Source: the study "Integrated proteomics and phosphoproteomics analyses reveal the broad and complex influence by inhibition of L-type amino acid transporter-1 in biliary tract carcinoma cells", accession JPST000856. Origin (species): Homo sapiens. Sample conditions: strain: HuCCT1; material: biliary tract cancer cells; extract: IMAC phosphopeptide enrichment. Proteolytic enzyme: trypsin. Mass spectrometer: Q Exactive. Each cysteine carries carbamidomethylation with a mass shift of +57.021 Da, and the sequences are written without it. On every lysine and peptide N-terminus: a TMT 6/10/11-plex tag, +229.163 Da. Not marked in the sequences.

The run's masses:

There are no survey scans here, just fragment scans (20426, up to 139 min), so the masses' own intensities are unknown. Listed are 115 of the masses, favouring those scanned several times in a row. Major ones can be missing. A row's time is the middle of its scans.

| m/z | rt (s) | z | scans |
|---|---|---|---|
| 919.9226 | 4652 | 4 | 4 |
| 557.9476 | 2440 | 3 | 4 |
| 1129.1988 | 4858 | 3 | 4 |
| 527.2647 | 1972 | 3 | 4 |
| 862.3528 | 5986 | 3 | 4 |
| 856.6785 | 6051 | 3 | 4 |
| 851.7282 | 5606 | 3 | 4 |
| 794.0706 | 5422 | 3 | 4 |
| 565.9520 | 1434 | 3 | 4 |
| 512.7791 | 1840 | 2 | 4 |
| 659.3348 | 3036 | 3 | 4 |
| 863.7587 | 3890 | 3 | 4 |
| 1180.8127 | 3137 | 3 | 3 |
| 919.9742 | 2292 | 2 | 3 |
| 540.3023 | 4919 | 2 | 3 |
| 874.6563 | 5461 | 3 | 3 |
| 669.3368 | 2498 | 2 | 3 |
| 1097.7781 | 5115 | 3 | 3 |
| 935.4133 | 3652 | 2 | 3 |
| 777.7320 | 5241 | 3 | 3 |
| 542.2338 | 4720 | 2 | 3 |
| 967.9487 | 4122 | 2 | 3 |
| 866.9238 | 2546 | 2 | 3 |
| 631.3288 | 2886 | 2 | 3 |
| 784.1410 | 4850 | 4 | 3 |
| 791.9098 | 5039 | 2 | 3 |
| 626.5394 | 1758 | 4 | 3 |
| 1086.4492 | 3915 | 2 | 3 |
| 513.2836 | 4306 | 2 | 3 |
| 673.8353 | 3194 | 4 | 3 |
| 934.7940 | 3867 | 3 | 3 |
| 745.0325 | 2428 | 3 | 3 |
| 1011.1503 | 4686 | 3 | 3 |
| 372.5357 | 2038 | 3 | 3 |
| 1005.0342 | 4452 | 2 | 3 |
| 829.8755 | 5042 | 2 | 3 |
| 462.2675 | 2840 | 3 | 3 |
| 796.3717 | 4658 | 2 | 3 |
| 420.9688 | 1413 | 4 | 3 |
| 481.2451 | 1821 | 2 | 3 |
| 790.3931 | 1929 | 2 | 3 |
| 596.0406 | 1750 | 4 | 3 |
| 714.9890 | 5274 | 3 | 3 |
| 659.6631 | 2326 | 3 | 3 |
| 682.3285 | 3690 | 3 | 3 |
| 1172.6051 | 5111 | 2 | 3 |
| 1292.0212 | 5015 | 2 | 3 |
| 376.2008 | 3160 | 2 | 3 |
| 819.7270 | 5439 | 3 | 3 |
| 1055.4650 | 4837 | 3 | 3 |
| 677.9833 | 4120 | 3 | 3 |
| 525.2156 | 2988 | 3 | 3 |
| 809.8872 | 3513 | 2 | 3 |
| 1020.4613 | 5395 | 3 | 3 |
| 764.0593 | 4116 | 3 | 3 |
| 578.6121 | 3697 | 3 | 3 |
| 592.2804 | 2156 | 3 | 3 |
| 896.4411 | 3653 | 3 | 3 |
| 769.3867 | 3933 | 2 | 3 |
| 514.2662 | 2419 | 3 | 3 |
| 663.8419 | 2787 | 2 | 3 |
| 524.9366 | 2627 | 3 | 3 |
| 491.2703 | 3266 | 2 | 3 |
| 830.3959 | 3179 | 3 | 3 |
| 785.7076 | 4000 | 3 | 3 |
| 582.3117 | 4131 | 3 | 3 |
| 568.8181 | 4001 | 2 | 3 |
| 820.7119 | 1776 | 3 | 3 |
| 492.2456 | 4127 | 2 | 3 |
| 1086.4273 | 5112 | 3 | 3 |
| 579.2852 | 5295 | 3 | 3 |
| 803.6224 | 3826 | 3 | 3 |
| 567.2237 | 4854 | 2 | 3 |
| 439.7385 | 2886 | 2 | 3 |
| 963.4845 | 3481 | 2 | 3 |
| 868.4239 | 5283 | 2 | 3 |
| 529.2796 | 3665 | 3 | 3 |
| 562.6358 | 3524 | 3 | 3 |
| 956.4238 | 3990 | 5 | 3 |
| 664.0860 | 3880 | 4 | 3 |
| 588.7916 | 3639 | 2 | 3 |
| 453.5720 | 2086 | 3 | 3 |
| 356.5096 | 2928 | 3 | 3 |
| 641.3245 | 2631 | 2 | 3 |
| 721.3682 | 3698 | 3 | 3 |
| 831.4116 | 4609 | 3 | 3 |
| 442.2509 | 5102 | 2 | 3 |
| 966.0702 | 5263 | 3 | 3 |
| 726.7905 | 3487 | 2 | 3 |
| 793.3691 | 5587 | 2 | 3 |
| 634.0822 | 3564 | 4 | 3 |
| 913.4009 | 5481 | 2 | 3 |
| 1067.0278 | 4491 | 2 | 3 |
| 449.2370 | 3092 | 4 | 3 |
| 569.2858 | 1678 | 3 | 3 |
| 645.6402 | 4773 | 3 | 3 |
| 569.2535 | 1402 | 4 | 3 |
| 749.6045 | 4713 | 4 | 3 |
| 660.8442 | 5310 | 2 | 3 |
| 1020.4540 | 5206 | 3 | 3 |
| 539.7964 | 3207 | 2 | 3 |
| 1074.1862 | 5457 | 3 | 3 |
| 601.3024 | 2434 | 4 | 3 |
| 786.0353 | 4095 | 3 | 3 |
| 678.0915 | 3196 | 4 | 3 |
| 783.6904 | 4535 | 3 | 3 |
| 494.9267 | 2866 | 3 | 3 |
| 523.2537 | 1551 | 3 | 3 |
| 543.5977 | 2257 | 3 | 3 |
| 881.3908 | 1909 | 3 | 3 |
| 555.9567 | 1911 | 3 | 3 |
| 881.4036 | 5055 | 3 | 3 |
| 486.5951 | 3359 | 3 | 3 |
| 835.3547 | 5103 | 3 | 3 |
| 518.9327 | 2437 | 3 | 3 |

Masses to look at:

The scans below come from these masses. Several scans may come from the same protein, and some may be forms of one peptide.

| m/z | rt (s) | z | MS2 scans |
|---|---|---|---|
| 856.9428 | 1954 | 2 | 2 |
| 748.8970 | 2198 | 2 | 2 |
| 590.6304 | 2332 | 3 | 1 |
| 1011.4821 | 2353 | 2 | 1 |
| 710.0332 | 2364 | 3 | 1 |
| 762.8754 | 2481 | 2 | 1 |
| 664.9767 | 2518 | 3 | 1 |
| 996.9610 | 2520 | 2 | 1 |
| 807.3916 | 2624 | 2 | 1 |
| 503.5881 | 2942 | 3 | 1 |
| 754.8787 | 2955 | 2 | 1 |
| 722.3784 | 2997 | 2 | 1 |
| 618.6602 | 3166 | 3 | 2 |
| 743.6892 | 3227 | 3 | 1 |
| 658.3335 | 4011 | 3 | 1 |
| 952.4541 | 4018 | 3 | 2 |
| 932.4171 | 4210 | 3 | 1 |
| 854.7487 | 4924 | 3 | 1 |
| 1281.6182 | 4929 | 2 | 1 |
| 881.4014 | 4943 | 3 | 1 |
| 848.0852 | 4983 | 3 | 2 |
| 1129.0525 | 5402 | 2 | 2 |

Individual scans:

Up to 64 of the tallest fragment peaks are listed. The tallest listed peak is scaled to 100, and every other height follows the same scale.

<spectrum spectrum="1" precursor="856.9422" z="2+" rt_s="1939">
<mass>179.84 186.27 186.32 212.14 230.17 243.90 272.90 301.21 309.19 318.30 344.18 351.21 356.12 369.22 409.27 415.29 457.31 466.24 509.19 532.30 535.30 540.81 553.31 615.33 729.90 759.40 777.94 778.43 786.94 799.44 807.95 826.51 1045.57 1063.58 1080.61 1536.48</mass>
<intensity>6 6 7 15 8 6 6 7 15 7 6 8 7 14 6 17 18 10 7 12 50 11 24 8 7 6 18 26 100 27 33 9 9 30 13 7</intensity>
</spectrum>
Labelled peaks: tag ion = 230.17 | b1 = 301.21 | y3-H2O = 351.21 | y3 = 369.22 | b2 = 457.31 | b8-NH3 2+ = 532.30 | y5-H3PO4 = 535.30 | b8 2+ = 540.81 | p-H3PO4 2+ = 807.95 | b8-NH3 = 1063.58 | b8 = 1080.61
Leading candidate: ARPAPSRDPS[Phospho]PPR
Match confidence: probable

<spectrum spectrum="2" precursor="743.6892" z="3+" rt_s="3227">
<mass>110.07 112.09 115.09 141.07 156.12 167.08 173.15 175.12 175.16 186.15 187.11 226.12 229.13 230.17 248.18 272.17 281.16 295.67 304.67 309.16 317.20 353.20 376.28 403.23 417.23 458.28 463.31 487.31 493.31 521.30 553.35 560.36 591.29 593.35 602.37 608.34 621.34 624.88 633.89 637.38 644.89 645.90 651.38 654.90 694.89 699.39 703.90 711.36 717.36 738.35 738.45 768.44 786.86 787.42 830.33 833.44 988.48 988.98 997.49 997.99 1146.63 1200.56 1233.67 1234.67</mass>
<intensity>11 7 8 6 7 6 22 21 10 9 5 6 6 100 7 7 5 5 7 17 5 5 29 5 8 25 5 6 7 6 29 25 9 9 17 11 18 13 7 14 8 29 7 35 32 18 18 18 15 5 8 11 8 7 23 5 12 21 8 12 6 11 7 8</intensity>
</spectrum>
Labelled peaks: immonium H = 110.07 | immonium R-NH3 = 112.09 | y1 = 175.12 | tag ion = 230.17 | b4-H2O 2+ = 295.67 | b4 2+ = 304.67 | b5 2+ = 353.20 | b6 2+ = 417.23 | a3 = 493.31 | b3 = 521.30 | y5 = 591.29 | b4 = 608.34 | b6 = 833.44
Leading candidate: GPHSPQVPSQVQS[Phospho]PMTSR
Match confidence: likely
Next best: GPHSPQVPS[Phospho]QVQSPMTSR (unlikely)
These differ only in where the modification sits.

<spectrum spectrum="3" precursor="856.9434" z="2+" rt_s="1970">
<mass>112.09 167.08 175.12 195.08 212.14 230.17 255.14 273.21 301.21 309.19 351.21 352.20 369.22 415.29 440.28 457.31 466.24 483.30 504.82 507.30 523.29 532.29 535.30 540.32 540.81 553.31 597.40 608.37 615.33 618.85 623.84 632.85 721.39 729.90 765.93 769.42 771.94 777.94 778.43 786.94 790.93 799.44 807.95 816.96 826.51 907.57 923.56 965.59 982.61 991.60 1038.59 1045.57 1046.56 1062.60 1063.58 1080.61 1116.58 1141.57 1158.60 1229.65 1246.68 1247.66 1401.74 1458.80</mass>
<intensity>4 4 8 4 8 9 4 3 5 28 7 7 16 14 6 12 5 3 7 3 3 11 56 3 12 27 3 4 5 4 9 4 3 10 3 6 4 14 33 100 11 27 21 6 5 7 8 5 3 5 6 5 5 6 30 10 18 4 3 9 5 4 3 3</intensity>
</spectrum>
The same precursor as scan 1. Shared peaks include scan 1's b1, b2, b8, b8 2+ and y3.
Labelled peaks: immonium R-NH3 = 112.09 | y1 = 175.12 | tag ion = 230.17 | y2-NH3 = 255.14 | a1 = 273.21 | b1 = 301.21 | y3-H2O = 351.21 | y3-NH3 = 352.20 | y3 = 369.22 | b2-NH3 = 440.28 | b2 = 457.31 | b7 2+ = 483.30 | b8-NH3 2+ = 532.29 | y5-H3PO4 = 535.30 | b8 2+ = 540.81 | b4-NH3 = 608.37 | b10-H3PO4 2+ = 623.84 | p-H3PO4 2+ = 807.95 | b7 = 965.59 | b8-H2O = 1062.60 | b8-NH3 = 1063.58 | b8 = 1080.61 | y11-H3PO4 = 1158.60 | b10-H3PO4 = 1246.68
Leading candidate: ARPAPSRDPS[Phospho]PPR
Match confidence: confident

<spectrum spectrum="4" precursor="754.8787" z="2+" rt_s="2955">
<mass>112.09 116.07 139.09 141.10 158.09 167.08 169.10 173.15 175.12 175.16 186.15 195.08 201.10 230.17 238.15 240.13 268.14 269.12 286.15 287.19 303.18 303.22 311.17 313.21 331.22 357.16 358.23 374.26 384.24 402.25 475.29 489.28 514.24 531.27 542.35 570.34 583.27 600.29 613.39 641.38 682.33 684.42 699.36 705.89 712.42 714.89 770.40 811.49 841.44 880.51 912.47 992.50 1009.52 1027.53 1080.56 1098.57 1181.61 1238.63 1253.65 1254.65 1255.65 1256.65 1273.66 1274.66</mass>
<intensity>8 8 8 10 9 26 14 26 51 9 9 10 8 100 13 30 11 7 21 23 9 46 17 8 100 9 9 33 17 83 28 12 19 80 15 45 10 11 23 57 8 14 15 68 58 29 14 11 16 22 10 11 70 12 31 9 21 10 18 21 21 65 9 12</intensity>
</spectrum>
Labelled peaks: immonium R-NH3 = 112.09 | internal-AP-CO = 141.10 | y1-NH3 = 158.09 | internal-AP = 169.10 | y1 = 175.12 | tag ion = 230.17 | internal-APA = 240.13 | y2-NH3 = 286.15 | y2 = 303.18 | a1 = 303.22 | internal-APAA = 311.17 | b1 = 331.22 | internal-PMQ = 357.16 | a2 = 374.26 | b2-H2O = 384.24 | b2 = 402.25 | y4-NH3 = 514.24 | y4 = 531.27 | a4 = 542.35 | b4 = 570.34 | y5-H3PO4 = 600.29 | a5 = 613.39 | b5 = 641.38 | a6 = 684.42 | y6-H3PO4 = 699.36 | p-H3PO4 2+ = 705.89 | b6 = 712.42 | y7-H3PO4 = 770.40 | b7 = 811.49 | y8-H3PO4 = 841.44 | b8-H3PO4 = 880.51 | y9-H3PO4 = 912.47 | y10-H3PO4 = 1009.52 | y11-H3PO4 = 1080.56
Leading candidate: TAPAAAVS[Phospho]PMQR
Match confidence: confident

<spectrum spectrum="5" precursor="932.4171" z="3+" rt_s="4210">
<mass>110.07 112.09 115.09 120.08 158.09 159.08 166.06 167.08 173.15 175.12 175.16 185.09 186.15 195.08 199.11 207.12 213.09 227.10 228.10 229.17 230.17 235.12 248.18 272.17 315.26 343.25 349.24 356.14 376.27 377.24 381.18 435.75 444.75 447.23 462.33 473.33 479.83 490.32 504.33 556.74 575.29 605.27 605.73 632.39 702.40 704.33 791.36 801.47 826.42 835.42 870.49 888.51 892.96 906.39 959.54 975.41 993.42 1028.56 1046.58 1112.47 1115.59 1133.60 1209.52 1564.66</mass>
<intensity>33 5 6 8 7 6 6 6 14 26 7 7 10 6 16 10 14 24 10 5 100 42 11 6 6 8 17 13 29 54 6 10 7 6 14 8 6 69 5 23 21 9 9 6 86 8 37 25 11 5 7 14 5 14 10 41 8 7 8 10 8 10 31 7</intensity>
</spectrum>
Labelled peaks: immonium H = 110.07 | immonium R-NH3 = 112.09 | immonium F = 120.08 | y1-NH3 = 158.09 | internal-SA = 159.08 | internal-SP-H2O = 167.08 | y1 = 175.12 | internal-SP = 185.09 | internal-PE-CO = 199.11 | internal-PH-CO = 207.12 | internal-PD = 213.09 | internal-PE = 227.10 | tag ion = 230.17 | internal-PH = 235.12 | a1 = 349.24 | internal-PEE = 356.14 | b1 = 377.24 | y5 = 447.23 | a2 = 462.33 | b2 = 490.32 | y12-H3PO4 2+ = 556.74 | y7 = 575.29 | y13-H3PO4 2+ = 605.27 | y12 2+ = 605.73 | b4 = 702.40 | y8 = 704.33 | y9 = 791.36 | b5 = 801.47 | b6-H2O = 870.49 | b6 = 888.51 | y10 = 906.39 | b7 = 959.54 | y11-H3PO4 = 975.41 | b8-H2O = 1028.56 | b8 = 1046.58 | y12-H3PO4 = 1112.47 | b9-H2O = 1115.59 | b9 = 1133.60 | y13-H3PO4 = 1209.52 | y16-H3PO4 = 1564.66
Leading candidate: FLPDVSASSPEEPHS[Phospho]DSEGAGSGAR
Match confidence: confident

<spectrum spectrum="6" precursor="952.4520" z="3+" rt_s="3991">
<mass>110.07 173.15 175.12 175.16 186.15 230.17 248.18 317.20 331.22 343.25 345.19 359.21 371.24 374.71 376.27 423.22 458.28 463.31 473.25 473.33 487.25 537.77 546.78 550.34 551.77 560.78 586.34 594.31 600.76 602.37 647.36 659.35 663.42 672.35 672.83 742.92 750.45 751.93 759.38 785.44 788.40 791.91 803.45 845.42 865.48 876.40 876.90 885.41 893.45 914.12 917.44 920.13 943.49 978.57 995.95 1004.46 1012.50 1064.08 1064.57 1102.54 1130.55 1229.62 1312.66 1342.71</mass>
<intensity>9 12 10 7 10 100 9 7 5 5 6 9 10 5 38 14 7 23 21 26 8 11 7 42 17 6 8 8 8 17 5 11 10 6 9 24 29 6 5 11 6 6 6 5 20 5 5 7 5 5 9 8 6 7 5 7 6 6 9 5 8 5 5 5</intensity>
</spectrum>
Labelled peaks: tag ion = 230.17 | a1 = 331.22 | b4 2+ = 345.19 | b1 = 359.21 | y1 = 376.27 | b6-H3PO4 2+ = 423.22 | y2 = 463.31 | b7-H3PO4 2+ = 487.25 | y3 = 550.34 | b8-H3PO4 2+ = 551.77 | b8 2+ = 600.76 | y4 = 663.42 | b4-NH3 = 672.35 | b10-H3PO4 2+ = 672.83 | y5 = 750.45 | b5-NH3 = 759.38 | b6-H3PO4 = 845.42 | y6 = 865.48 | y7 = 978.57 | b16-H3PO4 2+ = 1004.46 | b8-H3PO4 = 1102.54 | y10 = 1312.66
Leading candidate: ESSRSS[Phospho]QEIETSSCLDSLSSK
Match confidence: likely
Next best: ESSRS[Phospho]SQEIETSSCLDSLSSK (unlikely)
These differ only in where the modification sits.

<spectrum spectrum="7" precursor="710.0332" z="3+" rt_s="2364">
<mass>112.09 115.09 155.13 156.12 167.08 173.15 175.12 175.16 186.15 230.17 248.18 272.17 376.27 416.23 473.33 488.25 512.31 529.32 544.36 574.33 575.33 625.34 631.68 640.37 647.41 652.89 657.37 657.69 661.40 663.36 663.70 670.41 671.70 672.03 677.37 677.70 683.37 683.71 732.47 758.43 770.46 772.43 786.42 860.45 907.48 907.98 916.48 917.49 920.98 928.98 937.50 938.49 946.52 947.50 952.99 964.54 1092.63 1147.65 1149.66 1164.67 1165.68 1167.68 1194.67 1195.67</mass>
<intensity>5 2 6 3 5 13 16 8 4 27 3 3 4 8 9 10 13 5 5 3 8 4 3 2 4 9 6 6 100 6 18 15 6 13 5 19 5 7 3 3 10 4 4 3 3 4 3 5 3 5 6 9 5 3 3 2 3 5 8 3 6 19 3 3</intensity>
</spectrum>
Labelled peaks: immonium R-NH3 = 112.09 | y1 = 175.12 | tag ion = 230.17 | b2 = 416.23 | y4 = 488.25 | b3 = 529.32 | b4 = 657.37 | p-H3PO4 3+ = 677.37 | a5 = 758.43 | b5 = 786.42 | b11-H2O 2+ = 860.45
Leading candidate: GELQESSRKS[Phospho]PSER
Match confidence: possible
Next best: GELQES[Phospho]SRKSPSER (unlikely); GELQESS[Phospho]RKSPSER (unlikely)
These differ only in where the modification sits.

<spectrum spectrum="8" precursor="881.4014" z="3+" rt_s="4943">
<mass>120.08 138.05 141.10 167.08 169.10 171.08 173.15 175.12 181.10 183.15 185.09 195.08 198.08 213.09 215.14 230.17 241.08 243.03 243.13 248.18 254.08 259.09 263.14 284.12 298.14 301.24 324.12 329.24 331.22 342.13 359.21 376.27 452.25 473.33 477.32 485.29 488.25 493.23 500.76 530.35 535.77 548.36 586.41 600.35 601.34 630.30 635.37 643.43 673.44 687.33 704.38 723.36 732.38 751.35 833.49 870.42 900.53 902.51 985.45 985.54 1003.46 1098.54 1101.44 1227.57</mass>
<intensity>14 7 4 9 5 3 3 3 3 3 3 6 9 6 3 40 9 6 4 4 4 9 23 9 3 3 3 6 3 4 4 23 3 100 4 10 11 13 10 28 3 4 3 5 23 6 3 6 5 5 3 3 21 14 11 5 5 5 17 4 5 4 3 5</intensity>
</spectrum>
Labelled peaks: tag ion = 230.17 | a1 = 331.22 | b1 = 359.21 | y1 = 376.27 | y2 = 473.33 | b2 = 488.25 | y3 = 586.41 | b3 = 601.34 | y4 = 673.44 | a4 = 704.38 | b4 = 732.38 | y7-H3PO4 = 900.53 | b7-H3PO4 = 1003.46 | b7 = 1101.44
Leading candidate: EELMS[Phospho]SDLEETAGS[Phospho]TSIPK
Match confidence: unlikely
Next best: EELMSS[Phospho]DLEETAGS[Phospho]TSIPK (unlikely); EELMS[Phospho]SDLEETAGST[Phospho]SIPK (unlikely); EELMSS[Phospho]DLEETAGST[Phospho]SIPK (unlikely)
These differ only in where the modification sits.

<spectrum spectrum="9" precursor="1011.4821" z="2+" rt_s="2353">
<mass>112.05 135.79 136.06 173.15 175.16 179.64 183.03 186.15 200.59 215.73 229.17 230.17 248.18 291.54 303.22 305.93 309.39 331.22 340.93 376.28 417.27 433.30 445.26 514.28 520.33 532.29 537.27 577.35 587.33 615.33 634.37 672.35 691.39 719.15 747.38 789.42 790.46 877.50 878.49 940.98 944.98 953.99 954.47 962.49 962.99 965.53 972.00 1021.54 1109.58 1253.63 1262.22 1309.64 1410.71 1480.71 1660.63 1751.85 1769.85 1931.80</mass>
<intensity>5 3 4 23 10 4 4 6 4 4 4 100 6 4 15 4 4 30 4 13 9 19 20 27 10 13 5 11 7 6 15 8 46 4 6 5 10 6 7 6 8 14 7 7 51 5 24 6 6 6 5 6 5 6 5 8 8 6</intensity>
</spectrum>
Labelled peaks: tag ion = 230.17 | a1 = 303.22 | b1 = 331.22 | y1 = 376.28 | a2 = 417.27 | y2 = 433.30 | b2 = 445.26 | b3-H2O = 514.28 | y3 = 520.33 | b3 = 532.29 | y4 = 577.35 | b4-H2O = 615.33 | y5 = 634.37 | b5-H2O = 672.35 | y6 = 691.39 | b6 = 747.38 | y7 = 790.46 | y8 = 877.50 | y8 13C = 878.49 | p-H3PO4 2+ = 962.49 | y10 = 1021.54
Leading candidate: TNSTGGS[Phospho]SGSSVGGGSGK
Match confidence: possible
Next best: TNSTGGSS[Phospho]GSSVGGGSGK (unlikely); TNST[Phospho]GGSSGSSVGGGSGK (unlikely)
These differ only in where the modification sits.

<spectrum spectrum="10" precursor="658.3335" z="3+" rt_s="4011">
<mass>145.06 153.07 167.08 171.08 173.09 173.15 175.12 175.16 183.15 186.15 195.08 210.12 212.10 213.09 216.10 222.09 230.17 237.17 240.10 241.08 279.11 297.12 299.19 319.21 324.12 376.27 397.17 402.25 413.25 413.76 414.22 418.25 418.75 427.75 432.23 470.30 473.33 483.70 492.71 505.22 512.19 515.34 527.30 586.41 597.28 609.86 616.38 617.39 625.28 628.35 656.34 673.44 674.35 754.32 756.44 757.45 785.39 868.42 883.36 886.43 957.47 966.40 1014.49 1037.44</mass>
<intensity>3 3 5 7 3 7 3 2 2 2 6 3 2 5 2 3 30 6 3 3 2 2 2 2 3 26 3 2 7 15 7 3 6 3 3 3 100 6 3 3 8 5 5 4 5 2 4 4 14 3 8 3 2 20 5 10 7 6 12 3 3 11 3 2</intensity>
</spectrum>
Labelled peaks: internal-GS = 145.06 | internal-TA = 173.09 | internal-AGS = 216.10 | tag ion = 230.17 | y2 2+ = 237.17 | y1 = 376.27 | b1 = 397.17 | b2-H3PO4 = 414.22 | y2 = 473.33 | b2 = 512.19 | b3-H3PO4 = 527.30 | y3 = 586.41 | a3 = 597.28 | b3 = 625.28 | b4-H3PO4 = 656.34 | y4 = 673.44 | b4 = 754.32 | b5-H3PO4 = 785.39 | b5 = 883.36 | b6-H3PO4 = 886.43 | b7-H3PO4 = 957.47 | b6-H2O = 966.40 | b8-H3PO4 = 1014.49 | b7-H2O = 1037.44
Leading candidate: S[Phospho]DLEETAGSTSIPK
Match confidence: confident

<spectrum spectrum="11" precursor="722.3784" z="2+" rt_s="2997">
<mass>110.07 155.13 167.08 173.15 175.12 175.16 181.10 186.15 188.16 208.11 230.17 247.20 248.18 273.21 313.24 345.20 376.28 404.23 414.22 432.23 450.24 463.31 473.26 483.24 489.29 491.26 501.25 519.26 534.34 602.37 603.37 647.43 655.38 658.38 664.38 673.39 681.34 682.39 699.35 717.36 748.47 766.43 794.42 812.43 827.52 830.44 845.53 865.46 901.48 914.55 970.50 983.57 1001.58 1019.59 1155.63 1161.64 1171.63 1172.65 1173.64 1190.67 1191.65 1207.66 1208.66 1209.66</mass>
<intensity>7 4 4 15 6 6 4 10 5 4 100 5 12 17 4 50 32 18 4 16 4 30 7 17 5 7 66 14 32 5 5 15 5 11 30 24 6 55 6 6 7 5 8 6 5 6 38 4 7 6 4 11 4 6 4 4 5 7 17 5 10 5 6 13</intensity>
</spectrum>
Labelled peaks: tag ion = 230.17 | b1 = 345.20 | y1 = 376.28 | a2 = 404.23 | b2-H2O = 414.22 | b2 = 432.23 | y2 = 463.31 | b3-H3PO4 = 501.25 | y3 = 534.34 | y4 = 647.43 | p-H3PO4 2+ = 673.39 | b5-H3PO4 = 699.35 | y5 = 748.47 | b6-H3PO4 = 812.43 | y6-H2O = 827.52 | y6 = 845.53 | y7-H3PO4 = 914.55 | b8-H3PO4 = 970.50 | y8-H3PO4 = 1001.58
Leading candidate: DSS[Phospho]PTLASK
Match confidence: probable

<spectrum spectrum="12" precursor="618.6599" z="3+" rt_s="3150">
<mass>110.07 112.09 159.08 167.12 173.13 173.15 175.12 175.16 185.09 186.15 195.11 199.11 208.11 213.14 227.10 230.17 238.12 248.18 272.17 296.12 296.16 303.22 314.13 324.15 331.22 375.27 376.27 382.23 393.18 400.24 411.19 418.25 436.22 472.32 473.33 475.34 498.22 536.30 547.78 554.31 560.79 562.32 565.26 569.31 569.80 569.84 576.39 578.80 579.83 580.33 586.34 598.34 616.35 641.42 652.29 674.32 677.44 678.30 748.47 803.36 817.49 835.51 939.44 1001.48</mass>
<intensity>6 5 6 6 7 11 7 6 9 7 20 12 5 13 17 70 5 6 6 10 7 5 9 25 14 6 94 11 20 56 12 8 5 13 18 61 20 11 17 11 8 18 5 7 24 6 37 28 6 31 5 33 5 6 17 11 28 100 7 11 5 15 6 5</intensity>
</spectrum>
Labelled peaks: internal-SA = 159.08 | internal-PP-CO = 167.12 | internal-PP = 195.11 | internal-PT = 199.11 | internal-PE = 227.10 | tag ion = 230.17 | internal-PES-H2O = 296.12 | internal-PTP = 296.16 | a1 = 303.22 | internal-PES = 314.13 | internal-PPE = 324.15 | b1 = 331.22 | y1 = 376.27 | b2-H3PO4 = 400.24 | internal-PPES = 411.19 | y2 = 475.34 | b2 = 498.22 | y3 = 576.39 | y9 2+ = 579.83 | b4-H3PO4 = 598.34 | y4 = 677.44 | b4-H2O = 678.30 | y5 = 748.47 | y6-H2O = 817.49 | y6 = 835.51
Leading candidate: TS[Phospho]PTPPESATTVK
Match confidence: probable
Next best: TSPT[Phospho]PPESATTVK (unlikely)
These differ only in where the modification sits.

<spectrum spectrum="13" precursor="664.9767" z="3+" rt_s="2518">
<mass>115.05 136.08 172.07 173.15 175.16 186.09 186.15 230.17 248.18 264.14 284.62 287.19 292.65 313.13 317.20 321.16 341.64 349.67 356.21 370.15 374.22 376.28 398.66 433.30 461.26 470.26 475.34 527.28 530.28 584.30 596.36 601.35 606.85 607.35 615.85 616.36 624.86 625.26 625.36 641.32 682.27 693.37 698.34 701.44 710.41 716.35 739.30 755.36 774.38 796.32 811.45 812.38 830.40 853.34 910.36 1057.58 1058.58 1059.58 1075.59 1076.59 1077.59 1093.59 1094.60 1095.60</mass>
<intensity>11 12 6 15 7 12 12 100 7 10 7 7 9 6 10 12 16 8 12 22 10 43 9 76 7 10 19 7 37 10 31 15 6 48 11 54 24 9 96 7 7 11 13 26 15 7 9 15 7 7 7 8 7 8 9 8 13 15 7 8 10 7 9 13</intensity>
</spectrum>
Labelled peaks: immonium Y = 136.08 | internal-GGG = 172.07 | tag ion = 230.17 | b1 = 287.19 | b2-H3PO4 = 356.21 | y1 = 376.28 | y2 = 433.30 | b4-H3PO4 = 470.26 | b5-H3PO4 = 527.28 | b6-H3PO4 = 584.30 | y3 = 596.36 | b5 = 625.26 | b7-H3PO4 = 641.32 | b6 = 682.27 | y4-NH3 = 693.37 | b8-H3PO4 = 698.34 | y4 = 710.41 | b7 = 739.30 | b9-H3PO4 = 755.36 | b8 = 796.32 | y5 = 811.45 | b10-H3PO4 = 812.38 | b9 = 853.34 | b10 = 910.36
Leading candidate: GS[Phospho]GGGGGGGGQGSTNYGK
Match confidence: confident

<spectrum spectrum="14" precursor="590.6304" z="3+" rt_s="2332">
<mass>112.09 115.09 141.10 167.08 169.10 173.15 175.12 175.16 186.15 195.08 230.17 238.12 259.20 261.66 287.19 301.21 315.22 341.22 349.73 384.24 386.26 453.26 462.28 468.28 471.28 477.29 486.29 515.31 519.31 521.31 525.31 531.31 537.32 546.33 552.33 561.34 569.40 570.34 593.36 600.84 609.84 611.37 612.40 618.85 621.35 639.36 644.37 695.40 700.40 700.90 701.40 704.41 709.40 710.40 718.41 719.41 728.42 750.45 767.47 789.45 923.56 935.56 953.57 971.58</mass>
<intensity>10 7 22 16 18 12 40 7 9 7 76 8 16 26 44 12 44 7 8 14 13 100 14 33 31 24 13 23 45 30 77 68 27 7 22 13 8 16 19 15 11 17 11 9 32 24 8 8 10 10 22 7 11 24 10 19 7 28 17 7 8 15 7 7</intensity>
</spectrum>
Labelled peaks: immonium R-NH3 = 112.09 | y1 = 175.12 | tag ion = 230.17 | a1 = 259.20 | b1 = 287.19 | y3 2+ = 315.22 | y4-H3PO4 2+ = 349.73 | b2 = 384.24 | b3-H3PO4 = 453.26 | y7-H3PO4 2+ = 477.29 | y9-H3PO4 2+ = 561.34 | y3-NH3 = 612.40 | b5-H3PO4 = 621.35 | b6-H3PO4 = 718.41 | b7-H3PO4 = 789.45 | y7-H3PO4 = 953.57
Leading candidate: GPS[Phospho]PAPASS[Phospho]PKR
Match confidence: probable

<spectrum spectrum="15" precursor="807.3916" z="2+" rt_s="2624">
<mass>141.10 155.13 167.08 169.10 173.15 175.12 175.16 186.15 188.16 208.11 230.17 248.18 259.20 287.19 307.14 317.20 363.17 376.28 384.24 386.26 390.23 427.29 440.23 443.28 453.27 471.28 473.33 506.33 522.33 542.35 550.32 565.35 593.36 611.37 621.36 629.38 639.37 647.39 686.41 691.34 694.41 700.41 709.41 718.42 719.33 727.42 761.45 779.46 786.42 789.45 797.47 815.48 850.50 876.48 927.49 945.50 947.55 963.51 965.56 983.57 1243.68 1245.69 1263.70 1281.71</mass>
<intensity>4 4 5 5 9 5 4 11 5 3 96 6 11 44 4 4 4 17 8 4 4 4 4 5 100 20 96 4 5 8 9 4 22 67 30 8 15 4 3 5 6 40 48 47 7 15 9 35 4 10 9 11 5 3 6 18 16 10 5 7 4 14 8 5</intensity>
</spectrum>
Labelled peaks: internal-PA-CO = 141.10 | internal-PA = 169.10 | tag ion = 230.17 | a1 = 259.20 | b1 = 287.19 | y1 = 376.28 | b2 = 384.24 | b3-H3PO4 = 453.27 | y2 = 473.33 | y3-H3PO4 = 542.35 | b4-H3PO4 = 550.32 | b5-H3PO4 = 621.36 | y4-H3PO4 = 629.38 | a5 = 691.34 | b5 = 719.33 | b7-H3PO4 = 789.45 | y6-H3PO4 = 797.47 | b8-H3PO4 = 876.48 | y8-H3PO4 = 965.56
Leading candidate: GPS[Phospho]PAPASS[Phospho]PK
Match confidence: confident

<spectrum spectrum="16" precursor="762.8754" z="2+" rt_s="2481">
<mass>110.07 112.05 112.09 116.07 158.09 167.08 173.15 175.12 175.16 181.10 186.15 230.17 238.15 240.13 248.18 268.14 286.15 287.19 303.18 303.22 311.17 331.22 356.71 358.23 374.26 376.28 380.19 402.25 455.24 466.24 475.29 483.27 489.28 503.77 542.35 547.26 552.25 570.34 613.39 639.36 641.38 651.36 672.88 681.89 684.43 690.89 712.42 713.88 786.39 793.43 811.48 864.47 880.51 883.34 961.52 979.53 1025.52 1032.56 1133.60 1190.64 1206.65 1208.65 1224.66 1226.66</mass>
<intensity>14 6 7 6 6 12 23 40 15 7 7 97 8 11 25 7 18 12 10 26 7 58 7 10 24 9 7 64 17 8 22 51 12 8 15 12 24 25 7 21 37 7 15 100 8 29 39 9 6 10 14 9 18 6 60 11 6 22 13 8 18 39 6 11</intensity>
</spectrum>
Against scan 4, the neutral mass is about 15.99 Da heavier. The peaks in common include scan 4's b1, b2, b4, b5, b6, b7, y1 and y2. Shifted by that mass: scan 4's y4 to 547.26.
Labelled peaks: immonium R-NH3 = 112.09 | y1-NH3 = 158.09 | y1 = 175.12 | tag ion = 230.17 | internal-APA = 240.13 | y2-NH3 = 286.15 | y2 = 303.18 | a1 = 303.22 | internal-APAA = 311.17 | b1 = 331.22 | a2 = 374.26 | b2 = 402.25 | y4-CH4SO = 483.27 | a4 = 542.35 | y4 = 547.26 | b4 = 570.34 | a5 = 613.39 | b5 = 641.38 | a6 = 684.43 | b6 = 712.42 | p-H3PO4 2+ = 713.88 | y7-H3PO4 = 786.39 | b7 = 811.48 | b8-H3PO4 = 880.51 | y10-H3PO4 = 1025.52
Leading candidate: TAPAAAVS[Phospho]PM[Oxidation]QR
Match confidence: confident

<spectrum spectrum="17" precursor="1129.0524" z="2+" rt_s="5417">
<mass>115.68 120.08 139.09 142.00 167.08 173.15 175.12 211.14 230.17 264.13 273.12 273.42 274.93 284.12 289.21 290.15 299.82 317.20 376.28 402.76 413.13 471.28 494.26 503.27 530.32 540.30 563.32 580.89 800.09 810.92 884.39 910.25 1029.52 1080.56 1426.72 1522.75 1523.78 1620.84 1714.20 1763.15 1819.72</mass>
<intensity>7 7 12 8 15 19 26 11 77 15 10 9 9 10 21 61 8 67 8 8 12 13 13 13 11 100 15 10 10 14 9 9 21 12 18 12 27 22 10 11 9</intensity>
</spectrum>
Labelled peaks: y1 = 175.12 | internal-LP = 211.14 | tag ion = 230.17 | y2-NH3 = 273.12 | internal-GPE = 284.12 | a1 = 289.21 | y2 = 290.15 | b1 = 317.20 | b3 = 471.28 | internal-PGPEL = 494.26 | b4-H3PO4 = 540.30 | y9 = 1029.52
Leading candidate: SPGS[Phospho]PPGPELPIETALDDR
Match confidence: probable

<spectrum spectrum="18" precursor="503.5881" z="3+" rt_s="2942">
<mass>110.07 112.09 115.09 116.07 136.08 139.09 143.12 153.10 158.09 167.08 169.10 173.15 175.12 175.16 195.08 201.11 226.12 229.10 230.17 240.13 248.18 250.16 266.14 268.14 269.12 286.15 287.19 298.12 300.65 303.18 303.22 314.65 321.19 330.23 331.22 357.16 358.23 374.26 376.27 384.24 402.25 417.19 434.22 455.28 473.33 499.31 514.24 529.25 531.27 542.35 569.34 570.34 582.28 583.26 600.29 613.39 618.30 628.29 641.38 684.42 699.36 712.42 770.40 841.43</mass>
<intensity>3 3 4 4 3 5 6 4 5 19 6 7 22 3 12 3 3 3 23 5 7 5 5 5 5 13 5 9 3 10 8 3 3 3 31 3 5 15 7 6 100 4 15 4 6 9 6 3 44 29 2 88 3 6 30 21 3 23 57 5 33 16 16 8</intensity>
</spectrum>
Same neutral mass as scan 4, at another charge and at about the same time. Shared peaks include scan 4's b1, b2, b4, b5, b6, y1, y2 and y4.
Labelled peaks: immonium R-NH3 = 112.09 | y1-NH3 = 158.09 | internal-AP = 169.10 | y1 = 175.12 | internal-PM-CO = 201.11 | internal-PM = 229.10 | tag ion = 230.17 | internal-APA = 240.13 | y4 2+ = 266.14 | y2-NH3 = 286.15 | y5-H3PO4 2+ = 300.65 | y2 = 303.18 | a1 = 303.22 | b1 = 331.22 | internal-PMQ = 357.16 | a2 = 374.26 | b2-H2O = 384.24 | b2 = 402.25 | y3-NH3 = 417.19 | y3 = 434.22 | b3 = 499.31 | y4-NH3 = 514.24 | y4 = 531.27 | a4 = 542.35 | b4 = 570.34 | y5-H3PO4 = 600.29 | a5 = 613.39 | b5 = 641.38 | a6 = 684.42 | y6-H3PO4 = 699.36 | b6 = 712.42 | y7-H3PO4 = 770.40 | y8-H3PO4 = 841.43
Leading candidate: TAPAAAVS[Phospho]PMQR
Match confidence: confident

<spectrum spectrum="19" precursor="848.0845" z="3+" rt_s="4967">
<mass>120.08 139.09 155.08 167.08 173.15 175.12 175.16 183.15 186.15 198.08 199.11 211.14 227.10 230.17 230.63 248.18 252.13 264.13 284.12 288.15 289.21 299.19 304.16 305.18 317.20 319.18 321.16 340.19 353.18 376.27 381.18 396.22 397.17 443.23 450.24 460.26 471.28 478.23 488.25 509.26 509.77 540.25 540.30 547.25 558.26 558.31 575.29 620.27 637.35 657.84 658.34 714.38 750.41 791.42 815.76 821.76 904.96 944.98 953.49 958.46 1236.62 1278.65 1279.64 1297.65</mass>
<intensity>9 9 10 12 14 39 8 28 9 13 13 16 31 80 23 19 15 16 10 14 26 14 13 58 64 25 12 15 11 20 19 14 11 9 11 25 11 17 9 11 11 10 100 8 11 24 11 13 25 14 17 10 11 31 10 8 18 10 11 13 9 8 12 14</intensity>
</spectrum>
Labelled peaks: y1 = 175.12 | tag ion = 230.17 | y3 2+ = 230.63 | internal-PPG = 252.13 | internal-GPE = 284.12 | y4 2+ = 288.15 | y2 = 304.16 | internal-PEL = 340.19 | internal-PGPE = 381.18 | b1 = 397.17 | y3-NH3 = 443.23 | y3 = 460.26 | internal-PPGPE = 478.23 | y8 2+ = 488.25 | b4-H3PO4 = 540.30 | y4-NH3 = 558.26 | y4 = 575.29 | b4-H2O = 620.27 | b5-H3PO4 = 637.35 | y11 2+ = 657.84 | y11 2+ 13C = 658.34 | y12 2+ = 714.38 | b7-H3PO4 = 791.42 | y8-NH3 = 958.46 | y11-NH3 = 1297.65
Leading candidate: S[Phospho]PGSPPGPELPIETALDDRER
Match confidence: possible
Next best: SPGS[Phospho]PPGPELPIETALDDRER (possible)
These differ only in where the modification sits.

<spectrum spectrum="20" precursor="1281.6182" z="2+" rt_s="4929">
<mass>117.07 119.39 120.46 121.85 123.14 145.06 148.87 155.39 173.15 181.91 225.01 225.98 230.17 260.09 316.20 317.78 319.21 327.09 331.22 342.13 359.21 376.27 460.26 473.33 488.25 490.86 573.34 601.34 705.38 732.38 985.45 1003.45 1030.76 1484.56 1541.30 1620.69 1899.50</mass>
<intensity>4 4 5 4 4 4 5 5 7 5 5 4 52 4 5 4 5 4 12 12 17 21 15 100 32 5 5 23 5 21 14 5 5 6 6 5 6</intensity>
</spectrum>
Labelled peaks: internal-GS-CO = 117.07 | internal-GS = 145.06 | tag ion = 230.17 | a1 = 331.22 | b1 = 359.21 | y1 = 376.27 | a2 = 460.26 | y2 = 473.33 | b2 = 488.25 | a3 = 573.34 | b3 = 601.34 | b4 = 732.38 | b7-H3PO4 = 1003.45
Leading candidate: EELMSS[Phospho]DLEETAGSTSIPK
Match confidence: unlikely
Next best: EELMS[Phospho]SDLEETAGSTSIPK (unlikely); EELMSSDLEETAGS[Phospho]TSIPK (unlikely); EELMSSDLEETAGSTS[Phospho]IPK (unlikely)
These differ only in where the modification sits.

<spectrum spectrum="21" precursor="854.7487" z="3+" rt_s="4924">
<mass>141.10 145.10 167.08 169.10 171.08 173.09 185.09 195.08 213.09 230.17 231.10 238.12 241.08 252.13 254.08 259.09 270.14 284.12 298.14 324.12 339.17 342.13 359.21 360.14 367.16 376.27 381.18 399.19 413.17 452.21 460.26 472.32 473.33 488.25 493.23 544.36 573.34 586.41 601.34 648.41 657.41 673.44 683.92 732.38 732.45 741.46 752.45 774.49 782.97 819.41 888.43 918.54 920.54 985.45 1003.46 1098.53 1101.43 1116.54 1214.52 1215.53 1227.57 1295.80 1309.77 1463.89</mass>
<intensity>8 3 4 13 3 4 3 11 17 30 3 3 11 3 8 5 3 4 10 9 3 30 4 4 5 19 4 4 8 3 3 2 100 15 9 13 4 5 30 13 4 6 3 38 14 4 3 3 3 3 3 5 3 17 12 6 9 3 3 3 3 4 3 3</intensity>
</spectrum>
Compared with scan 10, this peptide measures about 589.25 Da heavier. Shared peaks include scan 10's y1, y2, y3 and y4. Moved by the same mass: that scan's b2 to 1101.43 (b7 here), b3 to 1214.52 (b8 here).
Labelled peaks: internal-TA-CO = 145.10 | internal-TA = 173.09 | internal-ET-H2O = 213.09 | tag ion = 230.17 | internal-ET = 231.10 | internal-EE-H2O = 241.08 | internal-EE = 259.09 | internal-EET-H2O = 342.13 | b1 = 359.21 | internal-EET = 360.14 | y1 = 376.27 | a2 = 460.26 | y2 = 473.33 | b2 = 488.25 | a3 = 573.34 | y3 = 586.41 | b3 = 601.34 | y4 = 673.44 | b4 = 732.38 | y5 = 774.49 | b5 = 819.41 | b6-H3PO4 = 888.43 | y7 = 918.54 | b7-H3PO4 = 1003.46 | b7 = 1101.43 | b8-H3PO4 = 1116.54 | b8 = 1214.52 | b8 13C = 1215.53
Leading candidate: EELMSS[Phospho]DLEETAGSTSIPK
Match confidence: probable

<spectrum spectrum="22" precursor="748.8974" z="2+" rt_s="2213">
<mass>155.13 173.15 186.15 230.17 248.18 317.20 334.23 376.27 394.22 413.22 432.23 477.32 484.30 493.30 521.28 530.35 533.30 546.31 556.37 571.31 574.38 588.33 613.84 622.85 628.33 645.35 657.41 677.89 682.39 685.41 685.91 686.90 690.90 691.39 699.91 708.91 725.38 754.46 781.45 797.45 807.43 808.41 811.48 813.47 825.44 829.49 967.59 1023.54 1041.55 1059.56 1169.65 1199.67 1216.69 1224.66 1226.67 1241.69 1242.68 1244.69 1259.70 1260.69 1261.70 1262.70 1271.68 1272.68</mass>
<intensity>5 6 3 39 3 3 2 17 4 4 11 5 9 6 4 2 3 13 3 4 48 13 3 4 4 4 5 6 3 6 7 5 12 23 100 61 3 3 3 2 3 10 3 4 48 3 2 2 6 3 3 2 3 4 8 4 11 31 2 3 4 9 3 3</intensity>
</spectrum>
Labelled peaks: tag ion = 230.17 | b1 = 317.20 | y1 = 376.27 | b6-H3PO4 2+ = 413.22 | b2 = 432.23 | y2 = 477.32 | y7-H3PO4 2+ = 484.30 | y3-H2O = 556.37 | b3-NH3 = 571.31 | y3 = 574.38 | b3 = 588.33 | b4-NH3 = 628.33 | b4 = 645.35 | y4-H3PO4 = 657.41 | p-H3PO4 2+ = 699.91 | b5-NH3 = 725.38 | y5-H3PO4 = 754.46 | y6-H3PO4 = 811.48 | b6-H3PO4 = 825.44 | y7-H3PO4 = 967.59 | b8-H3PO4 = 1023.54
Leading candidate: SDRGPT[Phospho]PTK
Match confidence: confident

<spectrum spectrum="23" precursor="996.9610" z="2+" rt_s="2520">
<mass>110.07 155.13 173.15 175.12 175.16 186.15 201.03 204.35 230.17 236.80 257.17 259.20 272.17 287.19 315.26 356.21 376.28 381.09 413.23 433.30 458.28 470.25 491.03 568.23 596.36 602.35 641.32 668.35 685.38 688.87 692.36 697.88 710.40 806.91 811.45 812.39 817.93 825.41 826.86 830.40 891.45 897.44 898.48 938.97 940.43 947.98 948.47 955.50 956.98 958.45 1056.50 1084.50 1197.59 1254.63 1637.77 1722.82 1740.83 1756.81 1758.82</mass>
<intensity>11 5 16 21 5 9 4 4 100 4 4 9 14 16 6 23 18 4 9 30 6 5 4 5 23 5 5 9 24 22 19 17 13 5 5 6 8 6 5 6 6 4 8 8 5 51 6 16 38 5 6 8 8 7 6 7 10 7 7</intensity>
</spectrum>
Same neutral mass as scan 13, in a different charge state and at about the same time. The peaks in common include that scan's b1, y1, y2, y3, y4 and y5.
Labelled peaks: tag ion = 230.17 | a1 = 259.20 | b1 = 287.19 | b2-H3PO4 = 356.21 | y1 = 376.28 | b3-H3PO4 = 413.23 | y2 = 433.30 | b4-H3PO4 = 470.25 | b4 = 568.23 | y3 = 596.36 | b7-H3PO4 = 641.32 | y4 = 710.40 | y5 = 811.45 | b10-H3PO4 = 812.39 | y6 = 898.48 | y7 = 955.50 | b13-H3PO4 = 1084.50 | y10 = 1197.59 | y11 = 1254.63
Leading candidate: GS[Phospho]GGGGGGGGQGSTNYGK
Match confidence: confident

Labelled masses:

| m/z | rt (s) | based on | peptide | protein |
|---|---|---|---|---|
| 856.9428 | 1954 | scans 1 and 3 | ARPAPSRDPS[Phospho]PPR | NOM1 |
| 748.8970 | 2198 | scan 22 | SDRGPT[Phospho]PTK | SIPA1L1 |
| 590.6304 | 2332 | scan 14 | GPS[Phospho]PAPASS[Phospho]PKR | SCAF1 |
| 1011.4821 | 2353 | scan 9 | TNSTGGS[Phospho]SGSSVGGGSGK (site uncertain) | ERC1 |
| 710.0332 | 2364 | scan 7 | GELQESSRKS[Phospho]PSER (site uncertain) | HIVEP1 |
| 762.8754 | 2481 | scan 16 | TAPAAAVS[Phospho]PM[Oxidation]QR | SPECC1 |
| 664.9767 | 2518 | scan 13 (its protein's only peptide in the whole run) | GS[Phospho]GGGGGGGGQGSTNYGK | HNRNPAB (rests on one peptide) |
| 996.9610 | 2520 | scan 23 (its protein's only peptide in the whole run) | GS[Phospho]GGGGGGGGQGSTNYGK | HNRNPAB (rests on one peptide) |
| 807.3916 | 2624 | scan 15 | GPS[Phospho]PAPASS[Phospho]PK | SCAF1 |
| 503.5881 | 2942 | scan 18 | TAPAAAVS[Phospho]PMQR | SPECC1 |
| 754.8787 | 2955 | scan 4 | TAPAAAVS[Phospho]PMQR | SPECC1 |
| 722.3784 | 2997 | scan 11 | DSS[Phospho]PTLASK | SIPA1L1 |
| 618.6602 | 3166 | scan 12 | TS[Phospho]PTPPESATTVK (site uncertain) | SPECC1 |
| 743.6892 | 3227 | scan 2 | GPHSPQVPSQVQS[Phospho]PMTSR (site uncertain) | SIPA1L1 |
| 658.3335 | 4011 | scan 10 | S[Phospho]DLEETAGSTSIPK | NOP56 |
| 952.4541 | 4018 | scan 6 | ESSRSS[Phospho]QEIETSSCLDSLSSK (site uncertain) | SIPA1L1 |
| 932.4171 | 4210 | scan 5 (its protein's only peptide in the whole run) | FLPDVSASSPEEPHS[Phospho]DSEGAGSGAR | RETREG2 (rests on one peptide) |
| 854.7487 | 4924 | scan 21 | EELMSS[Phospho]DLEETAGSTSIPK | NOP56 |
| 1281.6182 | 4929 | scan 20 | EELMSS[Phospho]DLEETAGSTSIPK (only a guess) | NOP56, if the peptide is right |
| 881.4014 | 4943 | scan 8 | EELMS[Phospho]SDLEETAGS[Phospho]TSIPK (site uncertain) | NOP56 |
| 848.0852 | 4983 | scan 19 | S[Phospho]PGSPPGPELPIETALDDRER (site uncertain) | PARD3 |
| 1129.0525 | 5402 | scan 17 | SPGS[Phospho]PPGPELPIETALDDR | PARD3 |

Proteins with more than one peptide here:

- Scans 2, 6, 11 and 22: 4 peptides of Signal-induced proliferation-associated 1-like protein 1 (SIPA1L1, O43166). These scans cover residues 92-112, 234-242, 1075-1092 and 1732-1740 of its 1804 residues.
- Scans 4, 12, 16 and 18: 2 peptides of Cytospin-B (SPECC1, Q5M775). These scans cover residues 809-821 and 856-867 of its 1068 residues.
- Scans 8, 10 and 21: 2 peptides of Nucleolar protein 56 (NOP56, O00567). These scans cover residues 515-533 of its 594 residues. Scan 20 may belong here too.
- Scans 14 and 15: 2 peptides of Splicing factor, arginine/serine-rich 19 (SCAF1, Q9H7N4). These scans cover residues 717-728 of its 1312 residues.
- Scans 17 and 19: 2 peptides of Partitioning defective 3 homolog (PARD3, Q8TEW0). These scans cover residues 692-712 of its 1356 residues.